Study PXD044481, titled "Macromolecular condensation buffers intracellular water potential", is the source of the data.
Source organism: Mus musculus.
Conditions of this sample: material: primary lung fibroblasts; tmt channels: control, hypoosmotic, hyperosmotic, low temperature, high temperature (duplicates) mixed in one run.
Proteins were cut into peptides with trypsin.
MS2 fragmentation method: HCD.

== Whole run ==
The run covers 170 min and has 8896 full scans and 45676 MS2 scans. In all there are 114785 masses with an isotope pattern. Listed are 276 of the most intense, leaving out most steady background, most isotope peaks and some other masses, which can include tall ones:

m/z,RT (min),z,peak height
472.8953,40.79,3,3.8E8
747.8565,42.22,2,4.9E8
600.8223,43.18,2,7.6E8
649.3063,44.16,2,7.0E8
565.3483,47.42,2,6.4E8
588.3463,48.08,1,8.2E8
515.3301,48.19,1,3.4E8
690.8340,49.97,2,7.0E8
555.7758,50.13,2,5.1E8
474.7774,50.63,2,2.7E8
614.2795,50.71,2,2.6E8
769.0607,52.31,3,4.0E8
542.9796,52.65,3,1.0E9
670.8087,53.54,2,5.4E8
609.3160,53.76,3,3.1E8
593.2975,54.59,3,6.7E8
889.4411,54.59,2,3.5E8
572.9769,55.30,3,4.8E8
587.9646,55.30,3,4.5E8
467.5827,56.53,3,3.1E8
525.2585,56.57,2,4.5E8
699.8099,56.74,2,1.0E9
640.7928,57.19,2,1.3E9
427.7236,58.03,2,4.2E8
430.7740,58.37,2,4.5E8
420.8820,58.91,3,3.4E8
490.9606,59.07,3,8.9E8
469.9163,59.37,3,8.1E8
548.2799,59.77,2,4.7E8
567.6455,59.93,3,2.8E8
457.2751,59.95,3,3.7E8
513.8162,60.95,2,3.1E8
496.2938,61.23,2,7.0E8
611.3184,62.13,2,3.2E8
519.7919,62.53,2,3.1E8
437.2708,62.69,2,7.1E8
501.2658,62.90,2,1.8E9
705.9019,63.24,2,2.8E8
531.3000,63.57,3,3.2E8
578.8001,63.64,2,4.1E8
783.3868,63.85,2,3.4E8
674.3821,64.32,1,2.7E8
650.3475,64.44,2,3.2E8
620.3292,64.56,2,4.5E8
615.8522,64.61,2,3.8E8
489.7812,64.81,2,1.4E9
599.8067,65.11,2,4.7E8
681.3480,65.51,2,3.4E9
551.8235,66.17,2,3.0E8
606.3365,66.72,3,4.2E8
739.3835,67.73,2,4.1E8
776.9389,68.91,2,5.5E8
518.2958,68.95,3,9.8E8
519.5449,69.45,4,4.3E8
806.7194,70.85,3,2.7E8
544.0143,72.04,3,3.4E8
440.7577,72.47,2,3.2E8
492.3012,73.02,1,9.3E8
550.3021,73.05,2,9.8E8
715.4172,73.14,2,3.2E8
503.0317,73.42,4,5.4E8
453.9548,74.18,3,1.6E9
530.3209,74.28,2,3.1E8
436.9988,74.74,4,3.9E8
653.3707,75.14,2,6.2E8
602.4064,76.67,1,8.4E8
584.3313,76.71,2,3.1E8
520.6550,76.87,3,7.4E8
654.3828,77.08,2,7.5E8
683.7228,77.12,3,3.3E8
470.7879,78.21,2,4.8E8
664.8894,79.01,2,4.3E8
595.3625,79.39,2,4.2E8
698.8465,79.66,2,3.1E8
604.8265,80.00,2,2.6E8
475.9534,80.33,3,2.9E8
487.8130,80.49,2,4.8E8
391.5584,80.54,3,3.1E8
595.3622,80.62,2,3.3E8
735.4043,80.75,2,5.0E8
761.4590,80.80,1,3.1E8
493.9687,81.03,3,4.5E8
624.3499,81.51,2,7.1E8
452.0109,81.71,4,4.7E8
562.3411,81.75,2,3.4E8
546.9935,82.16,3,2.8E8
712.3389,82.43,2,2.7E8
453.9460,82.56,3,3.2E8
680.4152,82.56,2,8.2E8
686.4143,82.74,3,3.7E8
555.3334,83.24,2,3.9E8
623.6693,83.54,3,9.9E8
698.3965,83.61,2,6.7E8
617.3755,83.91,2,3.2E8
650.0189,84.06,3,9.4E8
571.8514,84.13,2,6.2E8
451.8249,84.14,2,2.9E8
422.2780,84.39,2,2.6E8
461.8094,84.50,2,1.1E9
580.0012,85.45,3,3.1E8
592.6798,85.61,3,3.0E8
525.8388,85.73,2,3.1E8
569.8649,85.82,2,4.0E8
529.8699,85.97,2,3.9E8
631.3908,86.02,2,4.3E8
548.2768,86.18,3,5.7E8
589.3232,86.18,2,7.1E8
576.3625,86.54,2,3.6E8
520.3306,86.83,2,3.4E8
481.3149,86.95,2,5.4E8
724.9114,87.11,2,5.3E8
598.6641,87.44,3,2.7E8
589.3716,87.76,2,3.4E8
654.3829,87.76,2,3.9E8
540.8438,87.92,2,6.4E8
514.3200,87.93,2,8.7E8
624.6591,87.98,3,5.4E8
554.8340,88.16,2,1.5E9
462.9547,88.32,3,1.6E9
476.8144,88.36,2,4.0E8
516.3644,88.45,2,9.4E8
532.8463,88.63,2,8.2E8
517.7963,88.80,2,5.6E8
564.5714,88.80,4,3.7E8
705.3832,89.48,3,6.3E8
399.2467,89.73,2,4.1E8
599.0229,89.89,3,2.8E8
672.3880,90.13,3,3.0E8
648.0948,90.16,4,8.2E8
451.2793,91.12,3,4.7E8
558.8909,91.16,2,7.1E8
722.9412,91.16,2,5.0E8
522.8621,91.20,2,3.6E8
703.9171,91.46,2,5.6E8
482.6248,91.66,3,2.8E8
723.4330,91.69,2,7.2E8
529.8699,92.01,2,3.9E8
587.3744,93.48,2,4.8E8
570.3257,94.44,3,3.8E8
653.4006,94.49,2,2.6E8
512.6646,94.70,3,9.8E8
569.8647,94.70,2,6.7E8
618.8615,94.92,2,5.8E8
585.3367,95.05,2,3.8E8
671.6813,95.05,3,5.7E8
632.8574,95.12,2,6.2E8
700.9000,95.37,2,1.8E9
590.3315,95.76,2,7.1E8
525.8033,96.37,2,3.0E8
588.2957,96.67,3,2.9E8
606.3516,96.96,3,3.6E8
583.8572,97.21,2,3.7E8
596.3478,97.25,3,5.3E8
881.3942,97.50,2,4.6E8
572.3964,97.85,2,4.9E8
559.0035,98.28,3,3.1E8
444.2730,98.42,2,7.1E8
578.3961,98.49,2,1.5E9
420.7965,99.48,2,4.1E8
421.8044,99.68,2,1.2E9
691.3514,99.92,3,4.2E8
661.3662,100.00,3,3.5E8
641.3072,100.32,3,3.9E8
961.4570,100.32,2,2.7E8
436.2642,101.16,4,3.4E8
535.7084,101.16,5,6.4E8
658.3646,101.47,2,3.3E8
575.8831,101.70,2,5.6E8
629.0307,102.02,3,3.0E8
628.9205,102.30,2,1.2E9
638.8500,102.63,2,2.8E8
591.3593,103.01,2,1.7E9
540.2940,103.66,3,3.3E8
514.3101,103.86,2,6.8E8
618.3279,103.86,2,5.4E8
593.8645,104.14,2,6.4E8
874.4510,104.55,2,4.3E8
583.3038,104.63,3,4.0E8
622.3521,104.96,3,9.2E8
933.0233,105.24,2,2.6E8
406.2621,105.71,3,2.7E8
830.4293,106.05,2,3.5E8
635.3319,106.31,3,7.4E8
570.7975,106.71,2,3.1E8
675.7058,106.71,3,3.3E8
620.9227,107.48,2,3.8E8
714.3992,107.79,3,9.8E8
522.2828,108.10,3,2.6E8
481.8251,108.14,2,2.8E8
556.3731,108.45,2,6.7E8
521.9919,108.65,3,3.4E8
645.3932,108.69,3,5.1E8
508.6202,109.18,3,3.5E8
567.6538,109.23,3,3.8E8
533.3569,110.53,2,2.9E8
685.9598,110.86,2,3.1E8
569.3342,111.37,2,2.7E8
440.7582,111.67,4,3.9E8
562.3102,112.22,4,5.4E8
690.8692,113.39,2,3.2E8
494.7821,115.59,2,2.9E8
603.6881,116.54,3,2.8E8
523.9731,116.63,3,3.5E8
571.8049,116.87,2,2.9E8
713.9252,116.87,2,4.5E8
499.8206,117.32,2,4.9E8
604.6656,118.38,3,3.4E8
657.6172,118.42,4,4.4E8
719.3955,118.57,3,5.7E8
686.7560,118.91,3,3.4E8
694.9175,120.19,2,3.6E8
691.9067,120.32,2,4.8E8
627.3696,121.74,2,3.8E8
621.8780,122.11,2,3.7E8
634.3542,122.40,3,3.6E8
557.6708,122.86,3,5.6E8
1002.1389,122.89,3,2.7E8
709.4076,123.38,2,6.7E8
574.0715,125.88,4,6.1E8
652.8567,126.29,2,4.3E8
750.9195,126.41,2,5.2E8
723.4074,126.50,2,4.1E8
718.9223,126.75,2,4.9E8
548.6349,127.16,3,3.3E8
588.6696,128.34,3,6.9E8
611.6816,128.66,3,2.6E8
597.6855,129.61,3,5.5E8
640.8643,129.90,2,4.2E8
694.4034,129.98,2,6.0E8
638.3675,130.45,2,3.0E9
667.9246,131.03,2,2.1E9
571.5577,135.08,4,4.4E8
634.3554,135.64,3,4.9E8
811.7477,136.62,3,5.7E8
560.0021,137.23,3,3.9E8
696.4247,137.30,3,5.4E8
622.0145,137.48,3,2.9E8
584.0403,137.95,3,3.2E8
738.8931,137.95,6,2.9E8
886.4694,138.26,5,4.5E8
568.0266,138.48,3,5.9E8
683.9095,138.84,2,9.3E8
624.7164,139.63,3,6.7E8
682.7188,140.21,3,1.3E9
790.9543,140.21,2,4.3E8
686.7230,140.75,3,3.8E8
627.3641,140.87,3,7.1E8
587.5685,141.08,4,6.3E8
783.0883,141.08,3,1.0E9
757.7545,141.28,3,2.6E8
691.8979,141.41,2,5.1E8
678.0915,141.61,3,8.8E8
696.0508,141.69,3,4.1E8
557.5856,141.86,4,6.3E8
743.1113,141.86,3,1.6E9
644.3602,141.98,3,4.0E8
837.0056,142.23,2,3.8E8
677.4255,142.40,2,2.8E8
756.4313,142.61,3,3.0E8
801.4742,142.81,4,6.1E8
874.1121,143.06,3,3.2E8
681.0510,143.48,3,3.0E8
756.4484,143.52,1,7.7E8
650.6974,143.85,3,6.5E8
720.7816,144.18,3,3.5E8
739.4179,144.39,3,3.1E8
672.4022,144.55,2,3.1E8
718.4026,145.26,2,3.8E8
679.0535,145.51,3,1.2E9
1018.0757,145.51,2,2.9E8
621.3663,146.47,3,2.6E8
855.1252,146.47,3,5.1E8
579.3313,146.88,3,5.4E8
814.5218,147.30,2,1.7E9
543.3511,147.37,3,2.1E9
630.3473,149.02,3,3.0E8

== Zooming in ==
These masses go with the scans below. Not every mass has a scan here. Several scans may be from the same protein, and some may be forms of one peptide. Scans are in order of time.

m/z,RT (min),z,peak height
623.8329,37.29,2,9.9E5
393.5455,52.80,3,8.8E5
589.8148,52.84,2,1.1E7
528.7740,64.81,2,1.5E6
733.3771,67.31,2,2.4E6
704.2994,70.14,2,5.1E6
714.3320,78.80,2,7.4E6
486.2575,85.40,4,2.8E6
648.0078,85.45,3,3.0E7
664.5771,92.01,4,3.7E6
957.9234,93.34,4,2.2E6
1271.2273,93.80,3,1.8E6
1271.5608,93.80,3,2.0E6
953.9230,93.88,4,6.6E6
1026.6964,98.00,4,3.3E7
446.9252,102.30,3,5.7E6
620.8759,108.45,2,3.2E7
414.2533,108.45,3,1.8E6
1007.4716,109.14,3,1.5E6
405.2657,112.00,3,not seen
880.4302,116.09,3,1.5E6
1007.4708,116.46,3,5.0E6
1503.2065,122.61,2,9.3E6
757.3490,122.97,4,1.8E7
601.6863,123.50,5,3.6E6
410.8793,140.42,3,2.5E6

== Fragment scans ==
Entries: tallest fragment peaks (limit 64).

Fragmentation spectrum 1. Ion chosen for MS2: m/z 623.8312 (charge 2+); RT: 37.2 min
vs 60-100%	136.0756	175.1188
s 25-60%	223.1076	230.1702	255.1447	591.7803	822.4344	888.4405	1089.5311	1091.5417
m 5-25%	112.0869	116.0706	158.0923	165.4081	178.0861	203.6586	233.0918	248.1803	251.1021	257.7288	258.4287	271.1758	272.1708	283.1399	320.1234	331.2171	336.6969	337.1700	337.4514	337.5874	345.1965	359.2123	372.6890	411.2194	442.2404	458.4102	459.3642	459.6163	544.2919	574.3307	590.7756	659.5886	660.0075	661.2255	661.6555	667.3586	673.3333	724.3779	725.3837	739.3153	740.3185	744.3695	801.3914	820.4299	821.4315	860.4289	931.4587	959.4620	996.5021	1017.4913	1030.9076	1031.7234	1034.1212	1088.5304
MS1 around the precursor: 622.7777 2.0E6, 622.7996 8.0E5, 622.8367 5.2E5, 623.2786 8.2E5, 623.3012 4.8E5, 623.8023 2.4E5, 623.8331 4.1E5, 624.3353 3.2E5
Putative IDs: {"(+229.16)-EGQEAGSALR": "99%"}
Protein: BLOC-3 complex member HPS1 (Hps1, O08983)
Annotation: 112.09 [immonium R-NH3] | 158.09 [y1-NH3] | 175.12 [y1] | 230.17 [whole tag] | 271.18 [y2-NH3] | 331.22 [a1] | 359.21 [b1] | 544.29 [b3] | 574.33 [y6] | 673.33 [b4] | 744.37 [b5] | 801.39 [b6] | 959.46 [b8]

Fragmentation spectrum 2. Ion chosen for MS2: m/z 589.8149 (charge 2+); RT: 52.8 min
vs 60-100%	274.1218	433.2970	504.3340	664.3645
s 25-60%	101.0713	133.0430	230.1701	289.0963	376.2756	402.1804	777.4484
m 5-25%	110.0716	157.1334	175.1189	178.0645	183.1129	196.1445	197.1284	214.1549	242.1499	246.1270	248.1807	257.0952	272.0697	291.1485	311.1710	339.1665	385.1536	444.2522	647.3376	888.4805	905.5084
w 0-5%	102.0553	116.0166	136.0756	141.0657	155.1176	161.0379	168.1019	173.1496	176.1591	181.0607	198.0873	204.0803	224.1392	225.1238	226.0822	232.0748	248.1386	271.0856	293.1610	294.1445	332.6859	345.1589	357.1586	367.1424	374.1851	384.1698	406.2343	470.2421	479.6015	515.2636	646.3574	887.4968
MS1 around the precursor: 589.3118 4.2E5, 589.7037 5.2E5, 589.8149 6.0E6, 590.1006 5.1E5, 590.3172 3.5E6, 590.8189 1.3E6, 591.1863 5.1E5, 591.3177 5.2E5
Putative IDs: {"LC(+57.02)QLC(+57.02)AGK(+229.16)": "99%"}
Protein: Serotransferrin (TF, Q29443, Bos taurus), a common contaminant
Annotation: 101.07 [immonium Q] | 133.04 [immonium C(cam)] | 204.08 [internal-C(+57.02)A-CO] | 214.15 [internal-QL-CO] | 230.17 [whole tag] | 232.07 [internal-C(+57.02)A] | 242.15 [internal-QL] | 246.13 [a2] | 274.12 [b2] | 289.10 [internal-C(+57.02)Q] | 332.69 [y4 2+] | 345.16 [internal-LC(+57.02)A] | 374.19 [a3] | 376.28 [y1] | 384.17 [b3-H2O] | 385.15 [b3-NH3] | 402.18 [b3] | 433.30 [y2] | 504.33 [y3] | 515.26 [b4] | 646.36 [y4-H2O] | 647.34 [y4-NH3] | 664.36 [y4] | 777.45 [y5] | 888.48 [y6-NH3] | 905.51 [y6]

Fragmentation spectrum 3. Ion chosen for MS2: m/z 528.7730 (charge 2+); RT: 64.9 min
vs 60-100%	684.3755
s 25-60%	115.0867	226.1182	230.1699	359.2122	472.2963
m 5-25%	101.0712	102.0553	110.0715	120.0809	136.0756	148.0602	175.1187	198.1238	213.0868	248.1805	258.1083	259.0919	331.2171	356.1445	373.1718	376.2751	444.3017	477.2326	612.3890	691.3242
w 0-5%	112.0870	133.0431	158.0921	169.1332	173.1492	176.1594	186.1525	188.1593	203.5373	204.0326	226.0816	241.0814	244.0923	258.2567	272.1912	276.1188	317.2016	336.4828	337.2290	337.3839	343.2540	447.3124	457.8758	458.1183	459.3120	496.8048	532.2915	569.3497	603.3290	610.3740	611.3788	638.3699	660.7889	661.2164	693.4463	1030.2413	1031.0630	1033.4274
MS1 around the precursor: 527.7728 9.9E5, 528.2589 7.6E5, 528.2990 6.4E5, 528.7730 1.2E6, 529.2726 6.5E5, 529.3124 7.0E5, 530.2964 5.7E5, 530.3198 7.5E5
Putative IDs: {"(+229.16)-ELPDPQE": "98%"}
Protein: Serotransferrin (TF, Q29443, Bos taurus), a common contaminant
Annotation: 101.07 [immonium Q] | 102.06 [immonium E] | 148.06 [y1] | 198.12 [internal-PQ-CO] | 213.09 [internal-PD] | 226.12 [internal-PQ] | 230.17 [whole tag] | 258.11 [y2-H2O] | 259.09 [y2-NH3] | 276.12 [y2] | 331.22 [a1] | 356.14 [y3-NH3] | 359.21 [b1] | 373.17 [y3] | 444.30 [a2] | 472.30 [b2] | 569.35 [b3] | 684.38 [b4]

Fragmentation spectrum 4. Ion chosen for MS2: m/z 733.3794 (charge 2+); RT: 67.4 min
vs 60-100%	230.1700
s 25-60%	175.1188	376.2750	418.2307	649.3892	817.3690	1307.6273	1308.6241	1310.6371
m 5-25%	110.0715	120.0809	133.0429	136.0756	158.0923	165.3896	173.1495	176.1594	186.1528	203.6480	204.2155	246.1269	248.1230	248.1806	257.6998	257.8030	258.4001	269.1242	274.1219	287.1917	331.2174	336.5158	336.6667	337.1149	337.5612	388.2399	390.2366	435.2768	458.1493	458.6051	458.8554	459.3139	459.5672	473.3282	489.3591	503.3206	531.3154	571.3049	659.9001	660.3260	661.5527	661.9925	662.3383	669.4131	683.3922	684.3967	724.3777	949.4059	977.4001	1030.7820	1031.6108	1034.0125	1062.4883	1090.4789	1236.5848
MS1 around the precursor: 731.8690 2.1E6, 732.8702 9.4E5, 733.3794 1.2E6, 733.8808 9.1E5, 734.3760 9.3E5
Putative IDs: {"(+229.16)-TSHM(+15.99)DC(+57.02)IK(+229.16)": "90%", "(+229.16)-TSH(+15.99)MDC(+57.02)IK(+229.16)": "5%"}
Protein: Serotransferrin (TF, Q29443, Bos taurus), a common contaminant
Annotation for the first candidate: 110.07 [immonium H] | 133.04 [immonium C(cam)] | 230.17 [whole tag] | 331.22 [b1] | 376.28 [y1] | 489.36 [y2] | 649.39 [y3] | 724.38 [precursor-H2O 2+] | 817.37 [b5] | 949.41 [a6] | 977.40 [b6] | 1062.49 [a7] | 1090.48 [b7]

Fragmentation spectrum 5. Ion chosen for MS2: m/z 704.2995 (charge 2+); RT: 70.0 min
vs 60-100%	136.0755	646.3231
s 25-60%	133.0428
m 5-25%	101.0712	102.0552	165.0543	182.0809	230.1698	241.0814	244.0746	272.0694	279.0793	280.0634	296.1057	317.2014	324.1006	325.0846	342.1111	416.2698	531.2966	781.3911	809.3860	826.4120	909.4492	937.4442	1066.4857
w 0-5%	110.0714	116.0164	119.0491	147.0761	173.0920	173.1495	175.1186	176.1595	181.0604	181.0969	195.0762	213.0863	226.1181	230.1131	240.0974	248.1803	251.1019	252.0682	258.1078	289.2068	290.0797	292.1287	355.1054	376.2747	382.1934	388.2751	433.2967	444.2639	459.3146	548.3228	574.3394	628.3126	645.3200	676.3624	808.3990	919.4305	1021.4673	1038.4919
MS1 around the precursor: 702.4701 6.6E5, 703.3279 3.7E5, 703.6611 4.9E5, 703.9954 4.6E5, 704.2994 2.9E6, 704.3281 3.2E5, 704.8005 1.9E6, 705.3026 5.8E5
Putative IDs: {"(+229.16)-SVDDYQEC(+57.02)Y": "99%"}
Protein: Serotransferrin (TF, Q29443, Bos taurus), a common contaminant
Annotation: 101.07 [immonium Q] | 102.06 [immonium E] | 133.04 [immonium C(cam)] | 136.08 [immonium Y] | 182.08 [y1] | 230.11 [internal-QE-CO] | 230.17 [whole tag] | 240.10 [internal-QE-H2O] | 258.11 [internal-QE] | 272.07 [internal-EC(+57.02)-H2O] | 289.21 [a1] | 290.08 [internal-EC(+57.02)] | 292.13 [internal-YQ] | 317.20 [b1] | 324.10 [y2-H2O] | 342.11 [y2] | 388.28 [a2] | 416.27 [b2] | 531.30 [b3] | 628.31 [b4-H2O] | 646.32 [b4] | 781.39 [a5] | 809.39 [b5] | 909.45 [a6] | 919.43 [b6-H2O] | 937.44 [b6] | 1038.49 [a7] | 1066.49 [b7]

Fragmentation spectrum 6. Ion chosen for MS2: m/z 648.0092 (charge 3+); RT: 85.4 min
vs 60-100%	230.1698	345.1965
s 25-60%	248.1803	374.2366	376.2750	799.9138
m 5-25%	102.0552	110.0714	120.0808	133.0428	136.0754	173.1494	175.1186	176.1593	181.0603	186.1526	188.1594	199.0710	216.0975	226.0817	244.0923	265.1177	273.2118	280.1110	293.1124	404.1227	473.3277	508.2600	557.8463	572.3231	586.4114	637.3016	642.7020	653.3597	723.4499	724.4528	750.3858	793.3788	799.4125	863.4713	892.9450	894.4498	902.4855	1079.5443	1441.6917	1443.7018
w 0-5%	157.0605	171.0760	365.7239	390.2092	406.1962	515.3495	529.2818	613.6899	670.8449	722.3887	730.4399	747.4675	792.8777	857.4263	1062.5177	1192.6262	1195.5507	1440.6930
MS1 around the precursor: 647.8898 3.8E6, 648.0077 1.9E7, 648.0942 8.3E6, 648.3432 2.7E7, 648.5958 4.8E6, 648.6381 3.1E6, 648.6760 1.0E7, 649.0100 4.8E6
Putative IDs: {"(+229.16)-N(+0.98)YELLC(+57.02)GDNTRK(+229.16)": "99%"}
Protein: Serotransferrin (TF, Q29443, Bos taurus), a common contaminant
Annotation: 102.06 [immonium E] | 133.04 [immonium C(cam)] | 136.08 [immonium Y] | 230.17 [whole tag] | 345.20 [b1] | 365.72 [y4-NH3 2+] | 374.24 [y4 2+] | 376.28 [y1] | 406.20 [internal-YEL] | 508.26 [b2] | 515.35 [y2-NH3] | 637.30 [b3] | 653.36 [y9 2+] | 722.39 [a4] | 730.44 [y4-NH3] | 747.47 [y4] | 750.39 [b4] | 799.41 [y11 2+] | 799.91 [y11 2+ M+1] | 863.47 [b5] | 902.49 [y6-NH3] | 1062.52 [b7-H2O] | 1079.54 [y7] | 1192.63 [y8] | 1195.55 [b8]

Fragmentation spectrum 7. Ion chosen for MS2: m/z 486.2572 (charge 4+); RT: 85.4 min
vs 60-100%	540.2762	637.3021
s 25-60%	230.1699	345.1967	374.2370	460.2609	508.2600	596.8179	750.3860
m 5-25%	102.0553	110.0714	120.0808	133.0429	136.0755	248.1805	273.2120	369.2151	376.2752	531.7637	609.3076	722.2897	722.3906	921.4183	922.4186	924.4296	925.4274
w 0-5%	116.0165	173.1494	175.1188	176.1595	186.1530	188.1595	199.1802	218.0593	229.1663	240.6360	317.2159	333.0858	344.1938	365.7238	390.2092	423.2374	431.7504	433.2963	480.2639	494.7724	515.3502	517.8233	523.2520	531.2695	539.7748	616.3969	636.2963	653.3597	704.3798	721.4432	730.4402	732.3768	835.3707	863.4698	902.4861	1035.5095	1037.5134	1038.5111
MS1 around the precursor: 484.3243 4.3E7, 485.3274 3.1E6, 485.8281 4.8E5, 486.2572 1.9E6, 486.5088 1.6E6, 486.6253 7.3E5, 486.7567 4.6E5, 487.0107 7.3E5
The same neutral mass as scan 6, at another charge and at about the same time. Recurring here: that scan's b1, b2, b3, b4, b5, y1, y4 2+ and y9 2+.
Putative IDs: {"(+229.16)-N(+0.98)YELLC(+57.02)GDNTRK(+229.16)": "99%"}
Protein: Serotransferrin (TF, Q29443, Bos taurus), a common contaminant
Annotation: 102.06 [immonium E] | 133.04 [immonium C(cam)] | 136.08 [immonium Y] | 218.06 [internal-C(+57.02)G] | 230.17 [whole tag] | 317.22 [y3 2+] | 333.09 [internal-C(+57.02)GD] | 345.20 [b1] | 365.72 [y4-NH3 2+] | 374.24 [y4 2+] | 376.28 [y1] | 423.24 [y5-NH3 2+] | 431.75 [y5 2+] | 460.26 [y6 2+] | 480.26 [a2] | 508.26 [b2] | 515.35 [y2-NH3] | 531.27 [y7-H2O 2+] | 531.76 [y7-NH3 2+] | 540.28 [y7 2+] | 596.82 [y8 2+] | 609.31 [a3] | 616.40 [y3-NH3] | 637.30 [b3] | 653.36 [y9 2+] | 722.39 [a4] | 730.44 [y4-NH3] | 732.38 [b4-H2O] | 750.39 [b4] | 863.47 [b5] | 902.49 [y6-NH3]

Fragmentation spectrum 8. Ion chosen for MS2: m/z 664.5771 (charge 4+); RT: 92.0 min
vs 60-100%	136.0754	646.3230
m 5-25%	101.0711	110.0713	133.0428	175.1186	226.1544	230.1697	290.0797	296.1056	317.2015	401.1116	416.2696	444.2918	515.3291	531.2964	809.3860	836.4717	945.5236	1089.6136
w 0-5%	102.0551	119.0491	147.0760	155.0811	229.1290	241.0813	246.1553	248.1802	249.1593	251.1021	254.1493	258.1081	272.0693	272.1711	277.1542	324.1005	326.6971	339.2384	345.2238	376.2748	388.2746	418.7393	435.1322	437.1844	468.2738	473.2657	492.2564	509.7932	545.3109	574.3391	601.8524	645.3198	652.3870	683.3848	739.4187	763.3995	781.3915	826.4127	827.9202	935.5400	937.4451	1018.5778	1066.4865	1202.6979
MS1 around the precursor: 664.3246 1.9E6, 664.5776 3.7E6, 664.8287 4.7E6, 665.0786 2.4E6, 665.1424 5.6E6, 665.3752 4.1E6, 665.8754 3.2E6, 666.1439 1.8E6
Relative to scan 5, the neutral mass is about 1247.69 Da heavier. Recurring here: scan 5's b1, b2, b3, b4, b5, b6 and b7.
Putative IDs: {"(+229.16)-SVDDYQEC(+57.02)YLAM(+15.99)VPSHAVVAR": "90%"}
Protein: Serotransferrin (TF, Q29443, Bos taurus), a common contaminant
Annotation: 101.07 [immonium Q] | 102.06 [immonium E] | 110.07 [immonium H] | 133.04 [immonium C(cam)] | 136.08 [immonium Y] | 175.12 [y1] | 229.13 [y2-NH3] | 230.17 [whole tag] | 246.16 [y2] | 249.16 [internal-YL-CO] | 258.11 [internal-QE] | 272.07 [internal-EC(+57.02)-H2O] | 277.15 [internal-YL] | 290.08 [internal-EC(+57.02)] | 296.11 [internal-C(+57.02)Y-CO] | 317.20 [b1] | 324.10 [internal-C(+57.02)Y] | 326.70 [y6 2+] | 345.22 [y3] | 388.27 [a2] | 416.27 [b2] | 418.74 [y8 2+] | 437.18 [internal-C(+57.02)YL] | 444.29 [y4] | 468.27 [y9 2+] | 492.26 [internal-PSHAV] | 515.33 [y5] | 531.30 [b3] | 646.32 [b4] | 652.39 [y6] | 739.42 [y7] | 781.39 [a5] | 809.39 [b5] | 836.47 [y8] | 935.54 [y9] | 937.45 [b6] | 1018.58 [y10-CH4SO] | 1066.49 [b7] | 1089.61 [y11-CH4SO] | 1202.70 [y12-CH4SO]

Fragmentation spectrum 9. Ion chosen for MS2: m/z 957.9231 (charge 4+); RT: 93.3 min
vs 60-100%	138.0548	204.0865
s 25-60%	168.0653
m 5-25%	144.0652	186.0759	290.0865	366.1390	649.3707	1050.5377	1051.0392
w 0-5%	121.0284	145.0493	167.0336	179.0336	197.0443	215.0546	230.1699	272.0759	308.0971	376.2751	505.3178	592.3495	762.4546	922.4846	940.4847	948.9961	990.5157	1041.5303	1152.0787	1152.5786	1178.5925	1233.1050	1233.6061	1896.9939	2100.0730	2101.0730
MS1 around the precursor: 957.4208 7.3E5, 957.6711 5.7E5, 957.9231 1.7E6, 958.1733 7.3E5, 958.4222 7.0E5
Putative IDs: {"(+229.16)-N(+1929.67)SSLC(+57.02)ALC(+57.02)IGSEK(+229.16) via the M+2 peak": "90%"}
Protein: Serotransferrin (TF, Q29443, Bos taurus), a common contaminant
Annotation: 138.05 [oxonium HexNAc fragment] | 144.07 [oxonium HexNAc fragment] | 168.07 [oxonium HexNAc-2H2O] | 186.08 [oxonium HexNAc-H2O] | 204.09 [oxonium HexNAc] | 230.17 [whole tag] | 290.09 [oxonium NeuGc-H2O] | 308.10 [oxonium NeuGc] | 366.14 [oxonium HexHexNAc] | 376.28 [y1] | 505.32 [y2] | 592.35 [y3] | 649.37 [y4] | 762.45 [y5] | 922.48 [y6] | 949.00 [Y0 2+] | 1050.54 [Y1 2+] | 1051.04 [Y1 2+ M+1] | 1152.08 [Y2 2+] | 1152.58 [Y2 2+ M+1] | 1233.11 [Y3 2+] | 1233.61 [Y3 2+ M+1] | 1896.99 [Y0] | 2100.07 [Y1] | 2101.07 [Y1 M+1]

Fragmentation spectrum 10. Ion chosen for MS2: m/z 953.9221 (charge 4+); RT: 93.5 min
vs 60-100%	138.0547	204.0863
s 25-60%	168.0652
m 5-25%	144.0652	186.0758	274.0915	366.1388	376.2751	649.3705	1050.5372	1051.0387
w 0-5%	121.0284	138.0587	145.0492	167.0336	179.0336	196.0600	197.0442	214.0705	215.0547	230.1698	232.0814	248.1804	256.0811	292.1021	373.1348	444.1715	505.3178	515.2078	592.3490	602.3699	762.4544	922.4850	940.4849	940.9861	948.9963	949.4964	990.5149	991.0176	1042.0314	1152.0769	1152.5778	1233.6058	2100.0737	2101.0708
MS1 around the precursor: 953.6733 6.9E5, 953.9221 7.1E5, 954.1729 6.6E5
Putative IDs: {"(+229.16)-N(+1913.68)SSLC(+57.02)ALC(+57.02)IGSEK(+229.16) via the M+2 peak": "90%"}
Protein: Serotransferrin (TF, Q29443, Bos taurus), a common contaminant
Annotation: 138.05 [oxonium HexNAc fragment] | 144.07 [oxonium HexNAc fragment] | 168.07 [oxonium HexNAc-2H2O] | 186.08 [oxonium HexNAc-H2O] | 204.09 [oxonium HexNAc] | 230.17 [whole tag] | 274.09 [oxonium NeuAc-H2O] | 292.10 [oxonium NeuAc] | 366.14 [oxonium HexHexNAc] | 376.28 [y1] | 505.32 [y2] | 592.35 [y3] | 649.37 [y4] | 762.45 [y5] | 922.49 [y6] | 949.00 [Y0 2+] | 949.50 [Y0 2+ M+1] | 1050.54 [Y1 2+] | 1051.04 [Y1 2+ M+1] | 1152.08 [Y2 2+] | 1152.58 [Y2 2+ M+1] | 2100.07 [Y1] | 2101.07 [Y1 M+1]

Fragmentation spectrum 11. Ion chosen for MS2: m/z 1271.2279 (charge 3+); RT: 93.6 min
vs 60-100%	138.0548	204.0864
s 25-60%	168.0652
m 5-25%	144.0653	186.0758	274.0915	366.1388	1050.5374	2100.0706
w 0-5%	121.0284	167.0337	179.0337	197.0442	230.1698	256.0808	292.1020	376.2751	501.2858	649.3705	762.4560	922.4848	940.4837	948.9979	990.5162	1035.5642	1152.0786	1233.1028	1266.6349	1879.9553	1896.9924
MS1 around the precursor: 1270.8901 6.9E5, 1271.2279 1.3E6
Putative IDs: {"(+229.16)-N(+1913.68)SSLC(+57.02)ALC(+57.02)IGSEK(+229.16) via the M+1 peak": "90%"}
Protein: Serotransferrin (TF, Q29443, Bos taurus), a common contaminant
Annotation: 138.05 [oxonium HexNAc fragment] | 144.07 [oxonium HexNAc fragment] | 168.07 [oxonium HexNAc-2H2O] | 186.08 [oxonium HexNAc-H2O] | 204.09 [oxonium HexNAc] | 230.17 [whole tag] | 274.09 [oxonium NeuAc-H2O] | 292.10 [oxonium NeuAc] | 366.14 [oxonium HexHexNAc] | 376.28 [y1] | 649.37 [y4] | 762.46 [y5] | 922.48 [y6] | 949.00 [Y0 2+] | 1035.56 [y7] | 1050.54 [Y1 2+] | 1152.08 [Y2 2+] | 1233.10 [Y3 2+] | 1266.63 [y9] | 1896.99 [Y0] | 2100.07 [Y1]

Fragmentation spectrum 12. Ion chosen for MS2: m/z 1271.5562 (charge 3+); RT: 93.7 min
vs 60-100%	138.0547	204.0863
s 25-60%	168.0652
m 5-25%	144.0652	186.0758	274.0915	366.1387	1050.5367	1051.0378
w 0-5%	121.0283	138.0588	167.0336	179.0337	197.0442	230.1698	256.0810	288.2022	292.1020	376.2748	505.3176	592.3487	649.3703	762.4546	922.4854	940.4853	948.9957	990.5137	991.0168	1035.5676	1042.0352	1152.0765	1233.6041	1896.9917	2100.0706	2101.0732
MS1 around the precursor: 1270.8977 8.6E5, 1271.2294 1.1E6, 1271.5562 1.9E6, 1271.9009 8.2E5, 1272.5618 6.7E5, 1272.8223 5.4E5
Putative IDs: {"(+229.16)-N(+1913.68)SSLC(+57.02)ALC(+57.02)IGSEK(+229.16) via the M+2 peak": "90%"}
Protein: Serotransferrin (TF, Q29443, Bos taurus), a common contaminant
Annotation: 138.05 [oxonium HexNAc fragment] | 144.07 [oxonium HexNAc fragment] | 168.07 [oxonium HexNAc-2H2O] | 186.08 [oxonium HexNAc-H2O] | 204.09 [oxonium HexNAc] | 230.17 [whole tag] | 274.09 [oxonium NeuAc-H2O] | 292.10 [oxonium NeuAc] | 366.14 [oxonium HexHexNAc] | 376.27 [y1] | 505.32 [y2] | 592.35 [y3] | 649.37 [y4] | 762.45 [y5] | 922.49 [y6] | 949.00 [Y0 2+] | 1035.57 [y7] | 1050.54 [Y1 2+] | 1051.04 [Y1 2+ M+1] | 1152.08 [Y2 2+] | 1896.99 [Y0] | 2100.07 [Y1] | 2101.07 [Y1 M+1]

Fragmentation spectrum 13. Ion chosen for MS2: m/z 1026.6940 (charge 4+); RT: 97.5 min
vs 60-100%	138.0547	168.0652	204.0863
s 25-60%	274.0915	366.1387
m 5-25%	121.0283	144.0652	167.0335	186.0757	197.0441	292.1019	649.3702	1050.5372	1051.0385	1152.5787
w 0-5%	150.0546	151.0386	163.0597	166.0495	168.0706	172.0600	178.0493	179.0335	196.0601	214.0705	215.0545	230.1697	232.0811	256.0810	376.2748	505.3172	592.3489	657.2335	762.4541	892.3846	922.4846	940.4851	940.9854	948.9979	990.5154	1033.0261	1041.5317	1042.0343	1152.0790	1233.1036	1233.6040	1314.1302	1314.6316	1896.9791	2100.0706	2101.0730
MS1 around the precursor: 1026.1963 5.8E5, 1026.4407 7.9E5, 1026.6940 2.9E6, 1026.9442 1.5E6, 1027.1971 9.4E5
Putative IDs: {"(+229.16)-N(+2204.77)SSLC(+57.02)ALC(+57.02)IGSEK(+229.16) via the M+2 peak": "90%"}
Protein: Serotransferrin (TF, Q29443, Bos taurus), a common contaminant
Annotation: 138.05 [oxonium HexNAc fragment] | 144.07 [oxonium HexNAc fragment] | 168.07 [oxonium HexNAc-2H2O] | 186.08 [oxonium HexNAc-H2O] | 204.09 [oxonium HexNAc] | 230.17 [whole tag] | 274.09 [oxonium NeuAc-H2O] | 292.10 [oxonium NeuAc] | 366.14 [oxonium HexHexNAc] | 376.27 [y1] | 505.32 [y2] | 592.35 [y3] | 649.37 [y4] | 657.23 [oxonium HexHexNAcNeuAc] | 762.45 [y5] | 922.48 [y6] | 949.00 [Y0 2+] | 1050.54 [Y1 2+] | 1051.04 [Y1 2+ M+1] | 1152.08 [Y2 2+] | 1152.58 [Y2 2+ M+1] | 1233.10 [Y3 2+] | 1233.60 [Y3 2+ M+1] | 1314.13 [Y4 2+] | 1314.63 [Y4 2+ M+1] | 1896.98 [Y0] | 2100.07 [Y1] | 2101.07 [Y1 M+1]

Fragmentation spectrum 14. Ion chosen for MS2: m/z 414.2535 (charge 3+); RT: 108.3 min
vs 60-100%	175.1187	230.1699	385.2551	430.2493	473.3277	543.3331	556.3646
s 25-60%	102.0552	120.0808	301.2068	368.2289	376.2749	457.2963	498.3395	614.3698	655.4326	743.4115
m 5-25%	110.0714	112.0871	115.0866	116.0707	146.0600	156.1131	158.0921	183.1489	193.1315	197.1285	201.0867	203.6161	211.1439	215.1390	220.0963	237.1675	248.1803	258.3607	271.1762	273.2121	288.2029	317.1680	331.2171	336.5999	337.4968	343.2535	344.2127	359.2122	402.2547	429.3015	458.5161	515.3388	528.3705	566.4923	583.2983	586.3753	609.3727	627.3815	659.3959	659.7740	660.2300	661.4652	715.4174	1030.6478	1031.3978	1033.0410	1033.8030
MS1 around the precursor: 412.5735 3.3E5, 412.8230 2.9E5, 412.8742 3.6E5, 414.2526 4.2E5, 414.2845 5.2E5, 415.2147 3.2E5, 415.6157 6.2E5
Putative IDs: {"(+229.16)-AELAELPLR": "99%"}
Protein: Vacuolar protein sorting-associated protein 35 (Vps35, Q9EQH3)
Annotation: 102.06 [immonium E] | 112.09 [immonium R-NH3] | 158.09 [y1-NH3] | 175.12 [y1] | 183.15 [internal-LP-CO] | 193.13 [y3 2+] | 201.09 [internal-AE] | 211.14 [internal-LP] | 230.17 [whole tag] | 271.18 [y2-NH3] | 273.21 [a1] | 288.20 [y2] | 301.21 [b1] | 368.23 [y3-NH3] | 385.26 [y3] | 402.25 [a2] | 430.25 [b2] | 498.34 [y4] | 515.34 [a3] | 543.33 [b3] | 586.38 [a4] | 609.37 [y5-H2O] | 614.37 [b4] | 627.38 [y5] | 715.42 [a5] | 743.41 [b5]

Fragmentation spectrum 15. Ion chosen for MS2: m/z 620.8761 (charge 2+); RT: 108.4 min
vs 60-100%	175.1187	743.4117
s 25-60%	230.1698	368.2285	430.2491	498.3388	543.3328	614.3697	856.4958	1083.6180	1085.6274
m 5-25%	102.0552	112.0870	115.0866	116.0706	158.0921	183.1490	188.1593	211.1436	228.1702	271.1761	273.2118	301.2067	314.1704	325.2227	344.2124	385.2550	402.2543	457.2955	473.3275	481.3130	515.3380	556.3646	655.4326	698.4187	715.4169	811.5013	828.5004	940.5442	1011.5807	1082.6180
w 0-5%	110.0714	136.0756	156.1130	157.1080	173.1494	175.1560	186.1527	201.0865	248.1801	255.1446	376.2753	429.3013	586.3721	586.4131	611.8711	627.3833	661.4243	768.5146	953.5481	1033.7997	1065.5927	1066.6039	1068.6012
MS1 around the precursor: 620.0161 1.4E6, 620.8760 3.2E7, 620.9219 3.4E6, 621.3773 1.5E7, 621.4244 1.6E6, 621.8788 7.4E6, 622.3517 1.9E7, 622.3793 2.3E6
The same neutral mass as scan 14, at another charge and at about the same time. Shared peaks include that scan's b2, b3, b4, b5, y1, y3, y4 and y5.
Putative IDs: {"(+229.16)-AELAELPLR": "99%"}
Protein: Vacuolar protein sorting-associated protein 35 (Vps35, Q9EQH3)
Annotation: 102.06 [immonium E] | 112.09 [immonium R-NH3] | 157.11 [y1-H2O] | 158.09 [y1-NH3] | 175.12 [y1] | 183.15 [internal-LP-CO] | 201.09 [internal-AE] | 211.14 [internal-LP] | 230.17 [whole tag] | 271.18 [y2-NH3] | 273.21 [a1] | 301.21 [b1] | 314.17 [internal-ELA] | 368.23 [y3-NH3] | 385.26 [y3] | 402.25 [a2] | 430.25 [b2] | 481.31 [y4-NH3] | 498.34 [y4] | 515.34 [a3] | 543.33 [b3] | 586.37 [a4] | 611.87 [precursor-H2O 2+] | 614.37 [b4] | 627.38 [y5] | 698.42 [y6] | 715.42 [a5] | 743.41 [b5] | 811.50 [y7] | 828.50 [a6] | 856.50 [b6] | 940.54 [y8] | 953.55 [b7]
Probably co-isolated: (+229.16)-NLVVIPK(+229.16) (2+, m/z 620.92): 376.28 [y1] | 457.30 [b2] | 473.33 [y2] | 556.36 [b3] | 586.41 [y3] | 655.43 [b4] | 768.51 [b5]

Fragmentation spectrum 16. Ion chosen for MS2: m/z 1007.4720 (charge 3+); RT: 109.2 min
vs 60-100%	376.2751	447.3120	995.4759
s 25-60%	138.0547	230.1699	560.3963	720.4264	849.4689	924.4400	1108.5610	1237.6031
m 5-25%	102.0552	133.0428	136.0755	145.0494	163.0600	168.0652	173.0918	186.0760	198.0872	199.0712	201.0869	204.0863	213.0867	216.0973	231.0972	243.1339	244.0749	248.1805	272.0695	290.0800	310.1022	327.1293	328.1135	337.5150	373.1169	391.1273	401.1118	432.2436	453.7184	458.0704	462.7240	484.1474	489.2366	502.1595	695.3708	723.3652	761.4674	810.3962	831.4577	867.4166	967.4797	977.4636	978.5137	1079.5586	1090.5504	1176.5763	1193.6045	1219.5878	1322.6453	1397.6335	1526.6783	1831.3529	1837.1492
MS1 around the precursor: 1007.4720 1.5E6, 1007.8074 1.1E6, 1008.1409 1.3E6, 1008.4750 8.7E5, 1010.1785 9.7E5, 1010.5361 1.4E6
Putative IDs: {"(+229.16)-W(+15.99)SGFSGGAIEC(+57.02)ETAENTEEC(+57.02)IAK(+229.16)": "90%"}
Protein: Serotransferrin (TF, Q29443, Bos taurus), a common contaminant
Annotation: 102.06 [immonium E] | 133.04 [immonium C(cam)] | 173.09 [internal-TA] | 198.09 [internal-NT-H2O] | 201.09 [internal-AE] | 213.09 [internal-ET-H2O] | 216.10 [internal-NT] | 230.17 [whole tag] | 231.10 [internal-ET] | 243.13 [internal-IE] | 272.07 [internal-EC(+57.02)-H2O] | 290.08 [internal-EC(+57.02)] | 373.12 [internal-C(+57.02)ET-H2O] | 376.28 [y1] | 391.13 [internal-C(+57.02)ET] | 432.24 [b1] | 447.31 [y2] | 560.40 [y3] | 695.37 [a4] | 720.43 [y4] | 723.37 [b4] | 810.40 [b5] | 831.46 [y5-H2O] | 849.47 [y5] | 867.42 [b6] | 924.44 [b7] | 967.48 [a8] | 977.46 [b8-H2O] | 978.51 [y6] | 995.48 [b8] | 1079.56 [y7] | 1090.55 [b9-H2O] | 1108.56 [b9] | 1176.58 [y8-NH3] | 1193.60 [y8] | 1219.59 [b10-H2O] | 1237.60 [b10] | 1322.65 [y9] | 1397.63 [b11] | 1526.68 [b12]

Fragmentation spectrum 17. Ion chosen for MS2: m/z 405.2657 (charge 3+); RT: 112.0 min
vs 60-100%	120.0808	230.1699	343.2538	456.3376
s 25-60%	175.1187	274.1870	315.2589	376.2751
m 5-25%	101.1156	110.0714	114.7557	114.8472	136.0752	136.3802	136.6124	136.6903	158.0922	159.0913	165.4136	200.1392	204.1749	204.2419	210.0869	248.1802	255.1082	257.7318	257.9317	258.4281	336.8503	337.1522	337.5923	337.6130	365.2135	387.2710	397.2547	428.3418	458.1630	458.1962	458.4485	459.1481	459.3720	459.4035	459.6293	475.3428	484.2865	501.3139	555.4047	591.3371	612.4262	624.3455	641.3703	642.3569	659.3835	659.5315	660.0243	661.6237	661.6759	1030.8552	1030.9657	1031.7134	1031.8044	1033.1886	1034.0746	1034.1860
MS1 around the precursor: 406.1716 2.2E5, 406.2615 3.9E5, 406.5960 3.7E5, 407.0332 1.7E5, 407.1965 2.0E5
Putative IDs: {"(+229.16)-ILVGTNLVR": "99%"}
Protein: Vacuolar protein sorting-associated protein 35 (Vps35, Q9EQH3)
Annotation: 158.09 [y1-NH3] | 175.12 [y1] | 230.17 [whole tag] | 274.19 [y2] | 315.26 [a1] | 343.25 [b1] | 387.27 [y3] | 428.34 [a2] | 456.34 [b2] | 484.29 [y4-NH3] | 501.31 [y4] | 555.40 [b3] | 612.43 [b4] | 641.37 [y6-H2O] | 642.36 [y6-NH3] | 659.38 [y6]

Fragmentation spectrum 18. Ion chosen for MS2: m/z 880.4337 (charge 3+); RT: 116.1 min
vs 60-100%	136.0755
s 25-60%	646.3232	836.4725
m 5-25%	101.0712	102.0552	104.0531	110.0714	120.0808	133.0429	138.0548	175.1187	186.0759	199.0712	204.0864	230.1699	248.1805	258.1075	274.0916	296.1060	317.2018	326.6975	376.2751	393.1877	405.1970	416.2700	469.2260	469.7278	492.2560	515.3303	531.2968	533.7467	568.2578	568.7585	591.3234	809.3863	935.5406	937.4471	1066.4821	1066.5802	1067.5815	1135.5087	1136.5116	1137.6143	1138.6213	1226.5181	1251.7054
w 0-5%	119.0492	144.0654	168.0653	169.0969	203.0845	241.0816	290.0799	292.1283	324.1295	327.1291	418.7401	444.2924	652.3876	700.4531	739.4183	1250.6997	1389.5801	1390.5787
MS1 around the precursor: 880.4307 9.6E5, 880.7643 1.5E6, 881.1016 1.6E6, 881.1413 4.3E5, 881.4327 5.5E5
Relative to scan 8, the neutral mass is about 16.00 Da lighter. The peaks in common include scan 8's y4, y5, y6, y6 2+, y7, y8, y8 2+ and y9.
Putative IDs: {"(+229.16)-SVDDYQEC(+57.02)YLAMVPSHAVVAR": "99%"}
Protein: Serotransferrin (TF, Q29443, Bos taurus), a common contaminant
Annotation: 101.07 [immonium Q] | 102.06 [immonium E] | 104.05 [immonium M] | 110.07 [immonium H] | 133.04 [immonium C(cam)] | 136.08 [immonium Y] | 175.12 [y1] | 203.08 [internal-AM] | 230.17 [whole tag] | 258.11 [internal-QE] | 290.08 [internal-EC(+57.02)] | 292.13 [internal-YQ] | 317.20 [b1] | 326.70 [y6 2+] | 393.19 [internal-PSHA] | 416.27 [b2] | 418.74 [y8 2+] | 444.29 [y4] | 492.26 [internal-PSHAV] | 515.33 [y5] | 531.30 [b3] | 591.32 [internal-PSHAVV] | 646.32 [b4] | 652.39 [y6] | 739.42 [y7] | 809.39 [b5] | 836.47 [y8] | 935.54 [y9] | 937.45 [b6] | 1066.48 [b7] | 1066.58 [y10] | 1067.58 [y10 M+1] | 1137.61 [y11] | 1138.62 [y11 M+1] | 1226.52 [b8] | 1250.70 [y12] | 1389.58 [b9] | 1390.58 [b9 M+1]

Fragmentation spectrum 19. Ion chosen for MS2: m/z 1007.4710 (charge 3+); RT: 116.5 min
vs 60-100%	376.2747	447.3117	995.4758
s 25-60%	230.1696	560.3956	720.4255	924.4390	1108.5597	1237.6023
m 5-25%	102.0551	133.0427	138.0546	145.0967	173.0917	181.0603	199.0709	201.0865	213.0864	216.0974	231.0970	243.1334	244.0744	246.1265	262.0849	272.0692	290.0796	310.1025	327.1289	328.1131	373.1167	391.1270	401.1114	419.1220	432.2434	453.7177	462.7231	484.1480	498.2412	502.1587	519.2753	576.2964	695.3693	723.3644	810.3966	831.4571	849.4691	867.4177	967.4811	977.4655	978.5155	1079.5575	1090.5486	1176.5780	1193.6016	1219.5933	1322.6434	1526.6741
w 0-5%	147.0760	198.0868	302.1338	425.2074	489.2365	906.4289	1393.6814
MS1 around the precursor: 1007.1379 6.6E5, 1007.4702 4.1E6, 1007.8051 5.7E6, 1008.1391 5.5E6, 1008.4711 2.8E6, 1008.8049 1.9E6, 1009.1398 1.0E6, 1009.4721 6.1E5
The same precursor as scan 16, but 7 min later. Shared peaks include that scan's y2, y3, y4, y5, y6, y7, y8 and y9.
Putative IDs: {"(+229.16)-W(+15.99)SGFSGGAIEC(+57.02)ETAENTEEC(+57.02)IAK(+229.16)": "90%"}
Protein: Serotransferrin (TF, Q29443, Bos taurus), a common contaminant
Annotation: 102.06 [immonium E] | 133.04 [immonium C(cam)] | 145.10 [internal-TA-CO] | 173.09 [internal-TA] | 198.09 [internal-NT-H2O] | 201.09 [internal-AE] | 213.09 [internal-ET-H2O] | 216.10 [internal-NT] | 230.17 [whole tag] | 231.10 [internal-ET] | 243.13 [internal-IE] | 262.08 [internal-EC(+57.02)-CO] | 272.07 [internal-EC(+57.02)-H2O] | 290.08 [internal-EC(+57.02)] | 302.13 [internal-ETA] | 373.12 [internal-C(+57.02)ET-H2O] | 376.27 [y1] | 391.13 [internal-C(+57.02)ET] | 401.11 [internal-EC(+57.02)E-H2O] | 419.12 [internal-EC(+57.02)E] | 432.24 [b1] | 447.31 [y2] | 519.28 [b2] | 560.40 [y3] | 576.30 [b3] | 695.37 [a4] | 720.43 [y4] | 723.36 [b4] | 810.40 [b5] | 831.46 [y5-H2O] | 849.47 [y5] | 867.42 [b6] | 906.43 [b7-H2O] | 924.44 [b7] | 967.48 [a8] | 977.47 [b8-H2O] | 978.52 [y6] | 995.48 [b8] | 1079.56 [y7] | 1090.55 [b9-H2O] | 1108.56 [b9] | 1176.58 [y8-NH3] | 1193.60 [y8] | 1219.59 [b10-H2O] | 1237.60 [b10] | 1322.64 [y9] | 1393.68 [y10] | 1526.67 [b12]

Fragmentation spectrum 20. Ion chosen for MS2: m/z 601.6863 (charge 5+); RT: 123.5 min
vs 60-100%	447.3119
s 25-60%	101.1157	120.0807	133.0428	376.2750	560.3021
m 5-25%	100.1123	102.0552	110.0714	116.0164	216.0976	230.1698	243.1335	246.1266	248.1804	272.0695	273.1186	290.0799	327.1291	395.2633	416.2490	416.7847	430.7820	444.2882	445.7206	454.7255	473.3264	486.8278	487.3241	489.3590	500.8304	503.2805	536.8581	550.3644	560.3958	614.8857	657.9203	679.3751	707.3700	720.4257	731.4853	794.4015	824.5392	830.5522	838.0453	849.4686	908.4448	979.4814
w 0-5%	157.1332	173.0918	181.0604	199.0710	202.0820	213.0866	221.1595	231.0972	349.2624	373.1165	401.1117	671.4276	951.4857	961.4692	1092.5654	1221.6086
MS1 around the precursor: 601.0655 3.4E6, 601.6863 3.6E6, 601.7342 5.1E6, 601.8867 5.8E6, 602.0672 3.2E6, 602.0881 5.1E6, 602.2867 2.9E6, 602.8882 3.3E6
Against scan 19, the neutral mass is about 16.00 Da lighter. The peaks in common include scan 19's y1, y2, y3, y4 and y5. Moved by the same mass: that scan's b1 to 416.25, b2 to 503.28, b3 to 560.30, b4 to 707.37, b5 to 794.40.
Putative IDs: {"(+229.16)-WSGFSGGAIEC(+57.02)ETAENTEEC(+57.02)IAK(+229.16)": "99%"}
Protein: Serotransferrin (TF, Q29443, Bos taurus), a common contaminant
Annotation: 102.06 [immonium E] | 120.08 [immonium F] | 133.04 [immonium C(cam)] | 173.09 [internal-TA] | 202.08 [internal-SGG] | 213.09 [internal-ET-H2O] | 216.10 [internal-NT] | 230.17 [whole tag] | 231.10 [internal-ET] | 243.13 [internal-IE] | 272.07 [internal-EC(+57.02)-H2O] | 273.12 [internal-SGGA] | 290.08 [internal-EC(+57.02)] | 376.28 [y1] | 416.25 [b1] | 447.31 [y2] | 503.28 [b2] | 560.30 [b3] | 560.40 [y3] | 679.38 [a4] | 707.37 [b4] | 720.43 [y4] | 794.40 [b5] | 849.47 [y5] | 908.44 [b7] | 951.49 [a8] | 961.47 [b8-H2O] | 979.48 [b8] | 1092.57 [b9] | 1221.61 [b10]

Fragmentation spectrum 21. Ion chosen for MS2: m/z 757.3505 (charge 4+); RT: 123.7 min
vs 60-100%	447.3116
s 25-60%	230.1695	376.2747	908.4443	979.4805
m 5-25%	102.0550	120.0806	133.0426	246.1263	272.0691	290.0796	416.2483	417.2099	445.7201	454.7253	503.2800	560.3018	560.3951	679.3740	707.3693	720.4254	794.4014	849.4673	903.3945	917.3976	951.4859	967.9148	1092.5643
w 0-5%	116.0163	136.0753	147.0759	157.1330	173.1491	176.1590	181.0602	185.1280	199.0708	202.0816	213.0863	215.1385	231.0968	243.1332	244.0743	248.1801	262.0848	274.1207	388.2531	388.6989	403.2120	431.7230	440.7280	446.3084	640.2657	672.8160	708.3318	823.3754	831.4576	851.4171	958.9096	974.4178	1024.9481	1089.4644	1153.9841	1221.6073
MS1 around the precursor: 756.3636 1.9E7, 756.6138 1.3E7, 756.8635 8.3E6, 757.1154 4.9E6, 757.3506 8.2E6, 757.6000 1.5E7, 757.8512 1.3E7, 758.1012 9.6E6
Putative IDs: unknown

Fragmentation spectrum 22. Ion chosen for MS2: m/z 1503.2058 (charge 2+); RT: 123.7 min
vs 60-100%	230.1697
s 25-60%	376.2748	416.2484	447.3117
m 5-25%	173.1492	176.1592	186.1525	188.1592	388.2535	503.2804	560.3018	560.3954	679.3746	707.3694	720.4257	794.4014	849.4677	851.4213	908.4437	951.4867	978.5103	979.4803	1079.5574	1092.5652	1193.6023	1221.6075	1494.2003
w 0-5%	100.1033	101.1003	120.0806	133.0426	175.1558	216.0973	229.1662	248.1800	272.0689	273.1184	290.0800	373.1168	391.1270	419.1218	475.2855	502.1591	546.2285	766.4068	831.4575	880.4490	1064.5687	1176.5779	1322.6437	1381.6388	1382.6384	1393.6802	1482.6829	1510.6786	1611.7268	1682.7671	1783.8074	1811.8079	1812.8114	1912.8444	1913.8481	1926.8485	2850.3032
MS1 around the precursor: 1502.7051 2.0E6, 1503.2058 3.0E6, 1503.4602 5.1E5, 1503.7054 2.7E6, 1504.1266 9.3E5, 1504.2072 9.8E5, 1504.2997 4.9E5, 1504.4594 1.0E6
Putative IDs: {"(+229.16)-WSGFSGGAIEC(+57.02)ETAENTEEC(+57.02)IAK(+229.16) via the M+1 peak": "90%"}
Protein: Serotransferrin (TF, Q29443, Bos taurus), a common contaminant
Annotation: 120.08 [immonium F] | 133.04 [immonium C(cam)] | 216.10 [internal-NT] | 230.17 [whole tag] | 272.07 [internal-EC(+57.02)-H2O] | 273.12 [internal-SGGA] | 290.08 [internal-EC(+57.02)] | 373.12 [internal-C(+57.02)ET-H2O] | 376.27 [y1] | 388.25 [a1] | 391.13 [internal-C(+57.02)ET] | 416.25 [b1] | 419.12 [internal-EC(+57.02)E] | 447.31 [y2] | 475.29 [a2] | 503.28 [b2] | 560.30 [b3] | 560.40 [y3] | 679.37 [a4] | 707.37 [b4] | 720.43 [y4] | 766.41 [a5] | 794.40 [b5] | 831.46 [y5-H2O] | 849.47 [y5] | 851.42 [b6] | 880.45 [a7] | 908.44 [b7] | 951.49 [a8] | 978.51 [y6] | 979.48 [b8] | 1064.57 [a9] | 1079.56 [y7] | 1092.57 [b9] | 1176.58 [y8-NH3] | 1193.60 [y8] | 1221.61 [b10] | 1322.64 [y9] | 1381.64 [b11] | 1382.64 [b11 M+1] | 1393.68 [y10] | 1482.68 [a12] | 1494.20 [precursor-NH3 2+] | 1510.68 [b12] | 1611.73 [b13] | 1682.77 [b14] | 1783.81 [y13] | 1811.81 [b15] | 1812.81 [b15 M+1] | 1912.84 [y14] | 1913.85 [y14 M+1]

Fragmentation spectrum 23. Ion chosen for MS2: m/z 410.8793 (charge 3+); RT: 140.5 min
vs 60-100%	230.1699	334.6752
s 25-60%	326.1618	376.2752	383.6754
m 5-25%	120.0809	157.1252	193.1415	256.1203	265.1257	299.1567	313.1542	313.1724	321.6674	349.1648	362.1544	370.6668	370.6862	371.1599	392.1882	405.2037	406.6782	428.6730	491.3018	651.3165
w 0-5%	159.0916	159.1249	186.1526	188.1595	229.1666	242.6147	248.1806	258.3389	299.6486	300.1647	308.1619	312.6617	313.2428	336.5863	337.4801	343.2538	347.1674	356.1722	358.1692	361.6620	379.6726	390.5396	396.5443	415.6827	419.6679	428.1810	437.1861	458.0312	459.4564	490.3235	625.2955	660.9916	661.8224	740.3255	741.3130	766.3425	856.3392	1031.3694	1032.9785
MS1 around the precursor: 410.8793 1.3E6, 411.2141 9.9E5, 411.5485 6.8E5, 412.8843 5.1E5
Putative IDs: {"(+42.01)-M(+15.99)PLPEDNK(+229.16)": "90%"}
Protein: BTB/POZ domain-containing protein KCTD20 (Kctd20, Q8CDD8)
Annotation: 230.17 [whole tag] | 376.28 [y1] | 405.20 [precursor-NH3 3+] | 490.32 [y2] | 741.31 [b6]

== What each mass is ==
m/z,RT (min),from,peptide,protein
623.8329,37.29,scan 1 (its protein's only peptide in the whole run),(+229.16)-EGQEAGSALR,Hps1 (rests on one peptide)
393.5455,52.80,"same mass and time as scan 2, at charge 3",LC(+57.02)QLC(+57.02)AGK(+229.16),"TF of Bos taurus, a contaminant"
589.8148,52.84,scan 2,LC(+57.02)QLC(+57.02)AGK(+229.16),"TF of Bos taurus, a contaminant"
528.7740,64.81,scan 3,(+229.16)-ELPDPQE,"TF of Bos taurus, a contaminant"
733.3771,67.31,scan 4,(+229.16)-TSHM(+15.99)DC(+57.02)IK(+229.16) (site uncertain),"TF of Bos taurus, a contaminant"
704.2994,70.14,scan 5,(+229.16)-SVDDYQEC(+57.02)Y,"TF of Bos taurus, a contaminant"
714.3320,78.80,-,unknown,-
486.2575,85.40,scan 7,(+229.16)-N(+0.98)YELLC(+57.02)GDNTRK(+229.16),"TF of Bos taurus, a contaminant"
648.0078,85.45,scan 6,(+229.16)-N(+0.98)YELLC(+57.02)GDNTRK(+229.16),"TF of Bos taurus, a contaminant"
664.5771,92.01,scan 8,(+229.16)-SVDDYQEC(+57.02)YLAM(+15.99)VPSHAVVAR,"TF of Bos taurus, a contaminant"
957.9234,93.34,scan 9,(+229.16)-N(+1929.67)SSLC(+57.02)ALC(+57.02)IGSEK(+229.16) via the M+2 peak,"TF of Bos taurus, a contaminant"
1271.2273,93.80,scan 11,(+229.16)-N(+1913.68)SSLC(+57.02)ALC(+57.02)IGSEK(+229.16) via the M+1 peak,"TF of Bos taurus, a contaminant"
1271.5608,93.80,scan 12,(+229.16)-N(+1913.68)SSLC(+57.02)ALC(+57.02)IGSEK(+229.16) via the M+2 peak,"TF of Bos taurus, a contaminant"
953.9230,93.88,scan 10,(+229.16)-N(+1913.68)SSLC(+57.02)ALC(+57.02)IGSEK(+229.16) via the M+2 peak,"TF of Bos taurus, a contaminant"
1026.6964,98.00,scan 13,(+229.16)-N(+2204.77)SSLC(+57.02)ALC(+57.02)IGSEK(+229.16) via the M+2 peak,"TF of Bos taurus, a contaminant"
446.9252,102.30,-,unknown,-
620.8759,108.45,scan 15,(+229.16)-AELAELPLR,Vps35
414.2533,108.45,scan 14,(+229.16)-AELAELPLR,Vps35
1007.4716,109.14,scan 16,(+229.16)-W(+15.99)SGFSGGAIEC(+57.02)ETAENTEEC(+57.02)IAK(+229.16),"TF of Bos taurus, a contaminant"
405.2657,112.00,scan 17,(+229.16)-ILVGTNLVR,Vps35
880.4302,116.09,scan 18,(+229.16)-SVDDYQEC(+57.02)YLAMVPSHAVVAR,"TF of Bos taurus, a contaminant"
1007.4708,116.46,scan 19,(+229.16)-W(+15.99)SGFSGGAIEC(+57.02)ETAENTEEC(+57.02)IAK(+229.16),"TF of Bos taurus, a contaminant"
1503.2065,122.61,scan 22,(+229.16)-WSGFSGGAIEC(+57.02)ETAENTEEC(+57.02)IAK(+229.16) via the M+1 peak,"TF of Bos taurus, a contaminant"
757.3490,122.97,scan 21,unknown,-
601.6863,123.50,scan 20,(+229.16)-WSGFSGGAIEC(+57.02)ETAENTEEC(+57.02)IAK(+229.16),"TF of Bos taurus, a contaminant"
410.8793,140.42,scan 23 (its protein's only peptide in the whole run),(+42.01)-M(+15.99)PLPEDNK(+229.16),Kctd20 (rests on one peptide)

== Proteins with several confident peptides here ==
- Scans 2, 3, 4, 5, 6, 7, 8, 9, 10, 11, 12, 13, 16, 18, 19, 20 and 22: 8 peptides of Serotransferrin (TF, Q29443, Bos taurus), a common contaminant. These scans cover residues 61-68, 156-162, 188-195, 245-277, 380-402 and 514-526 of its 704 residues.
- Scans 14, 15 and 17: 2 peptides of Vacuolar protein sorting-associated protein 35 (Vps35, Q9EQH3). These scans cover residues 218-226 and 574-582 of its 796 residues.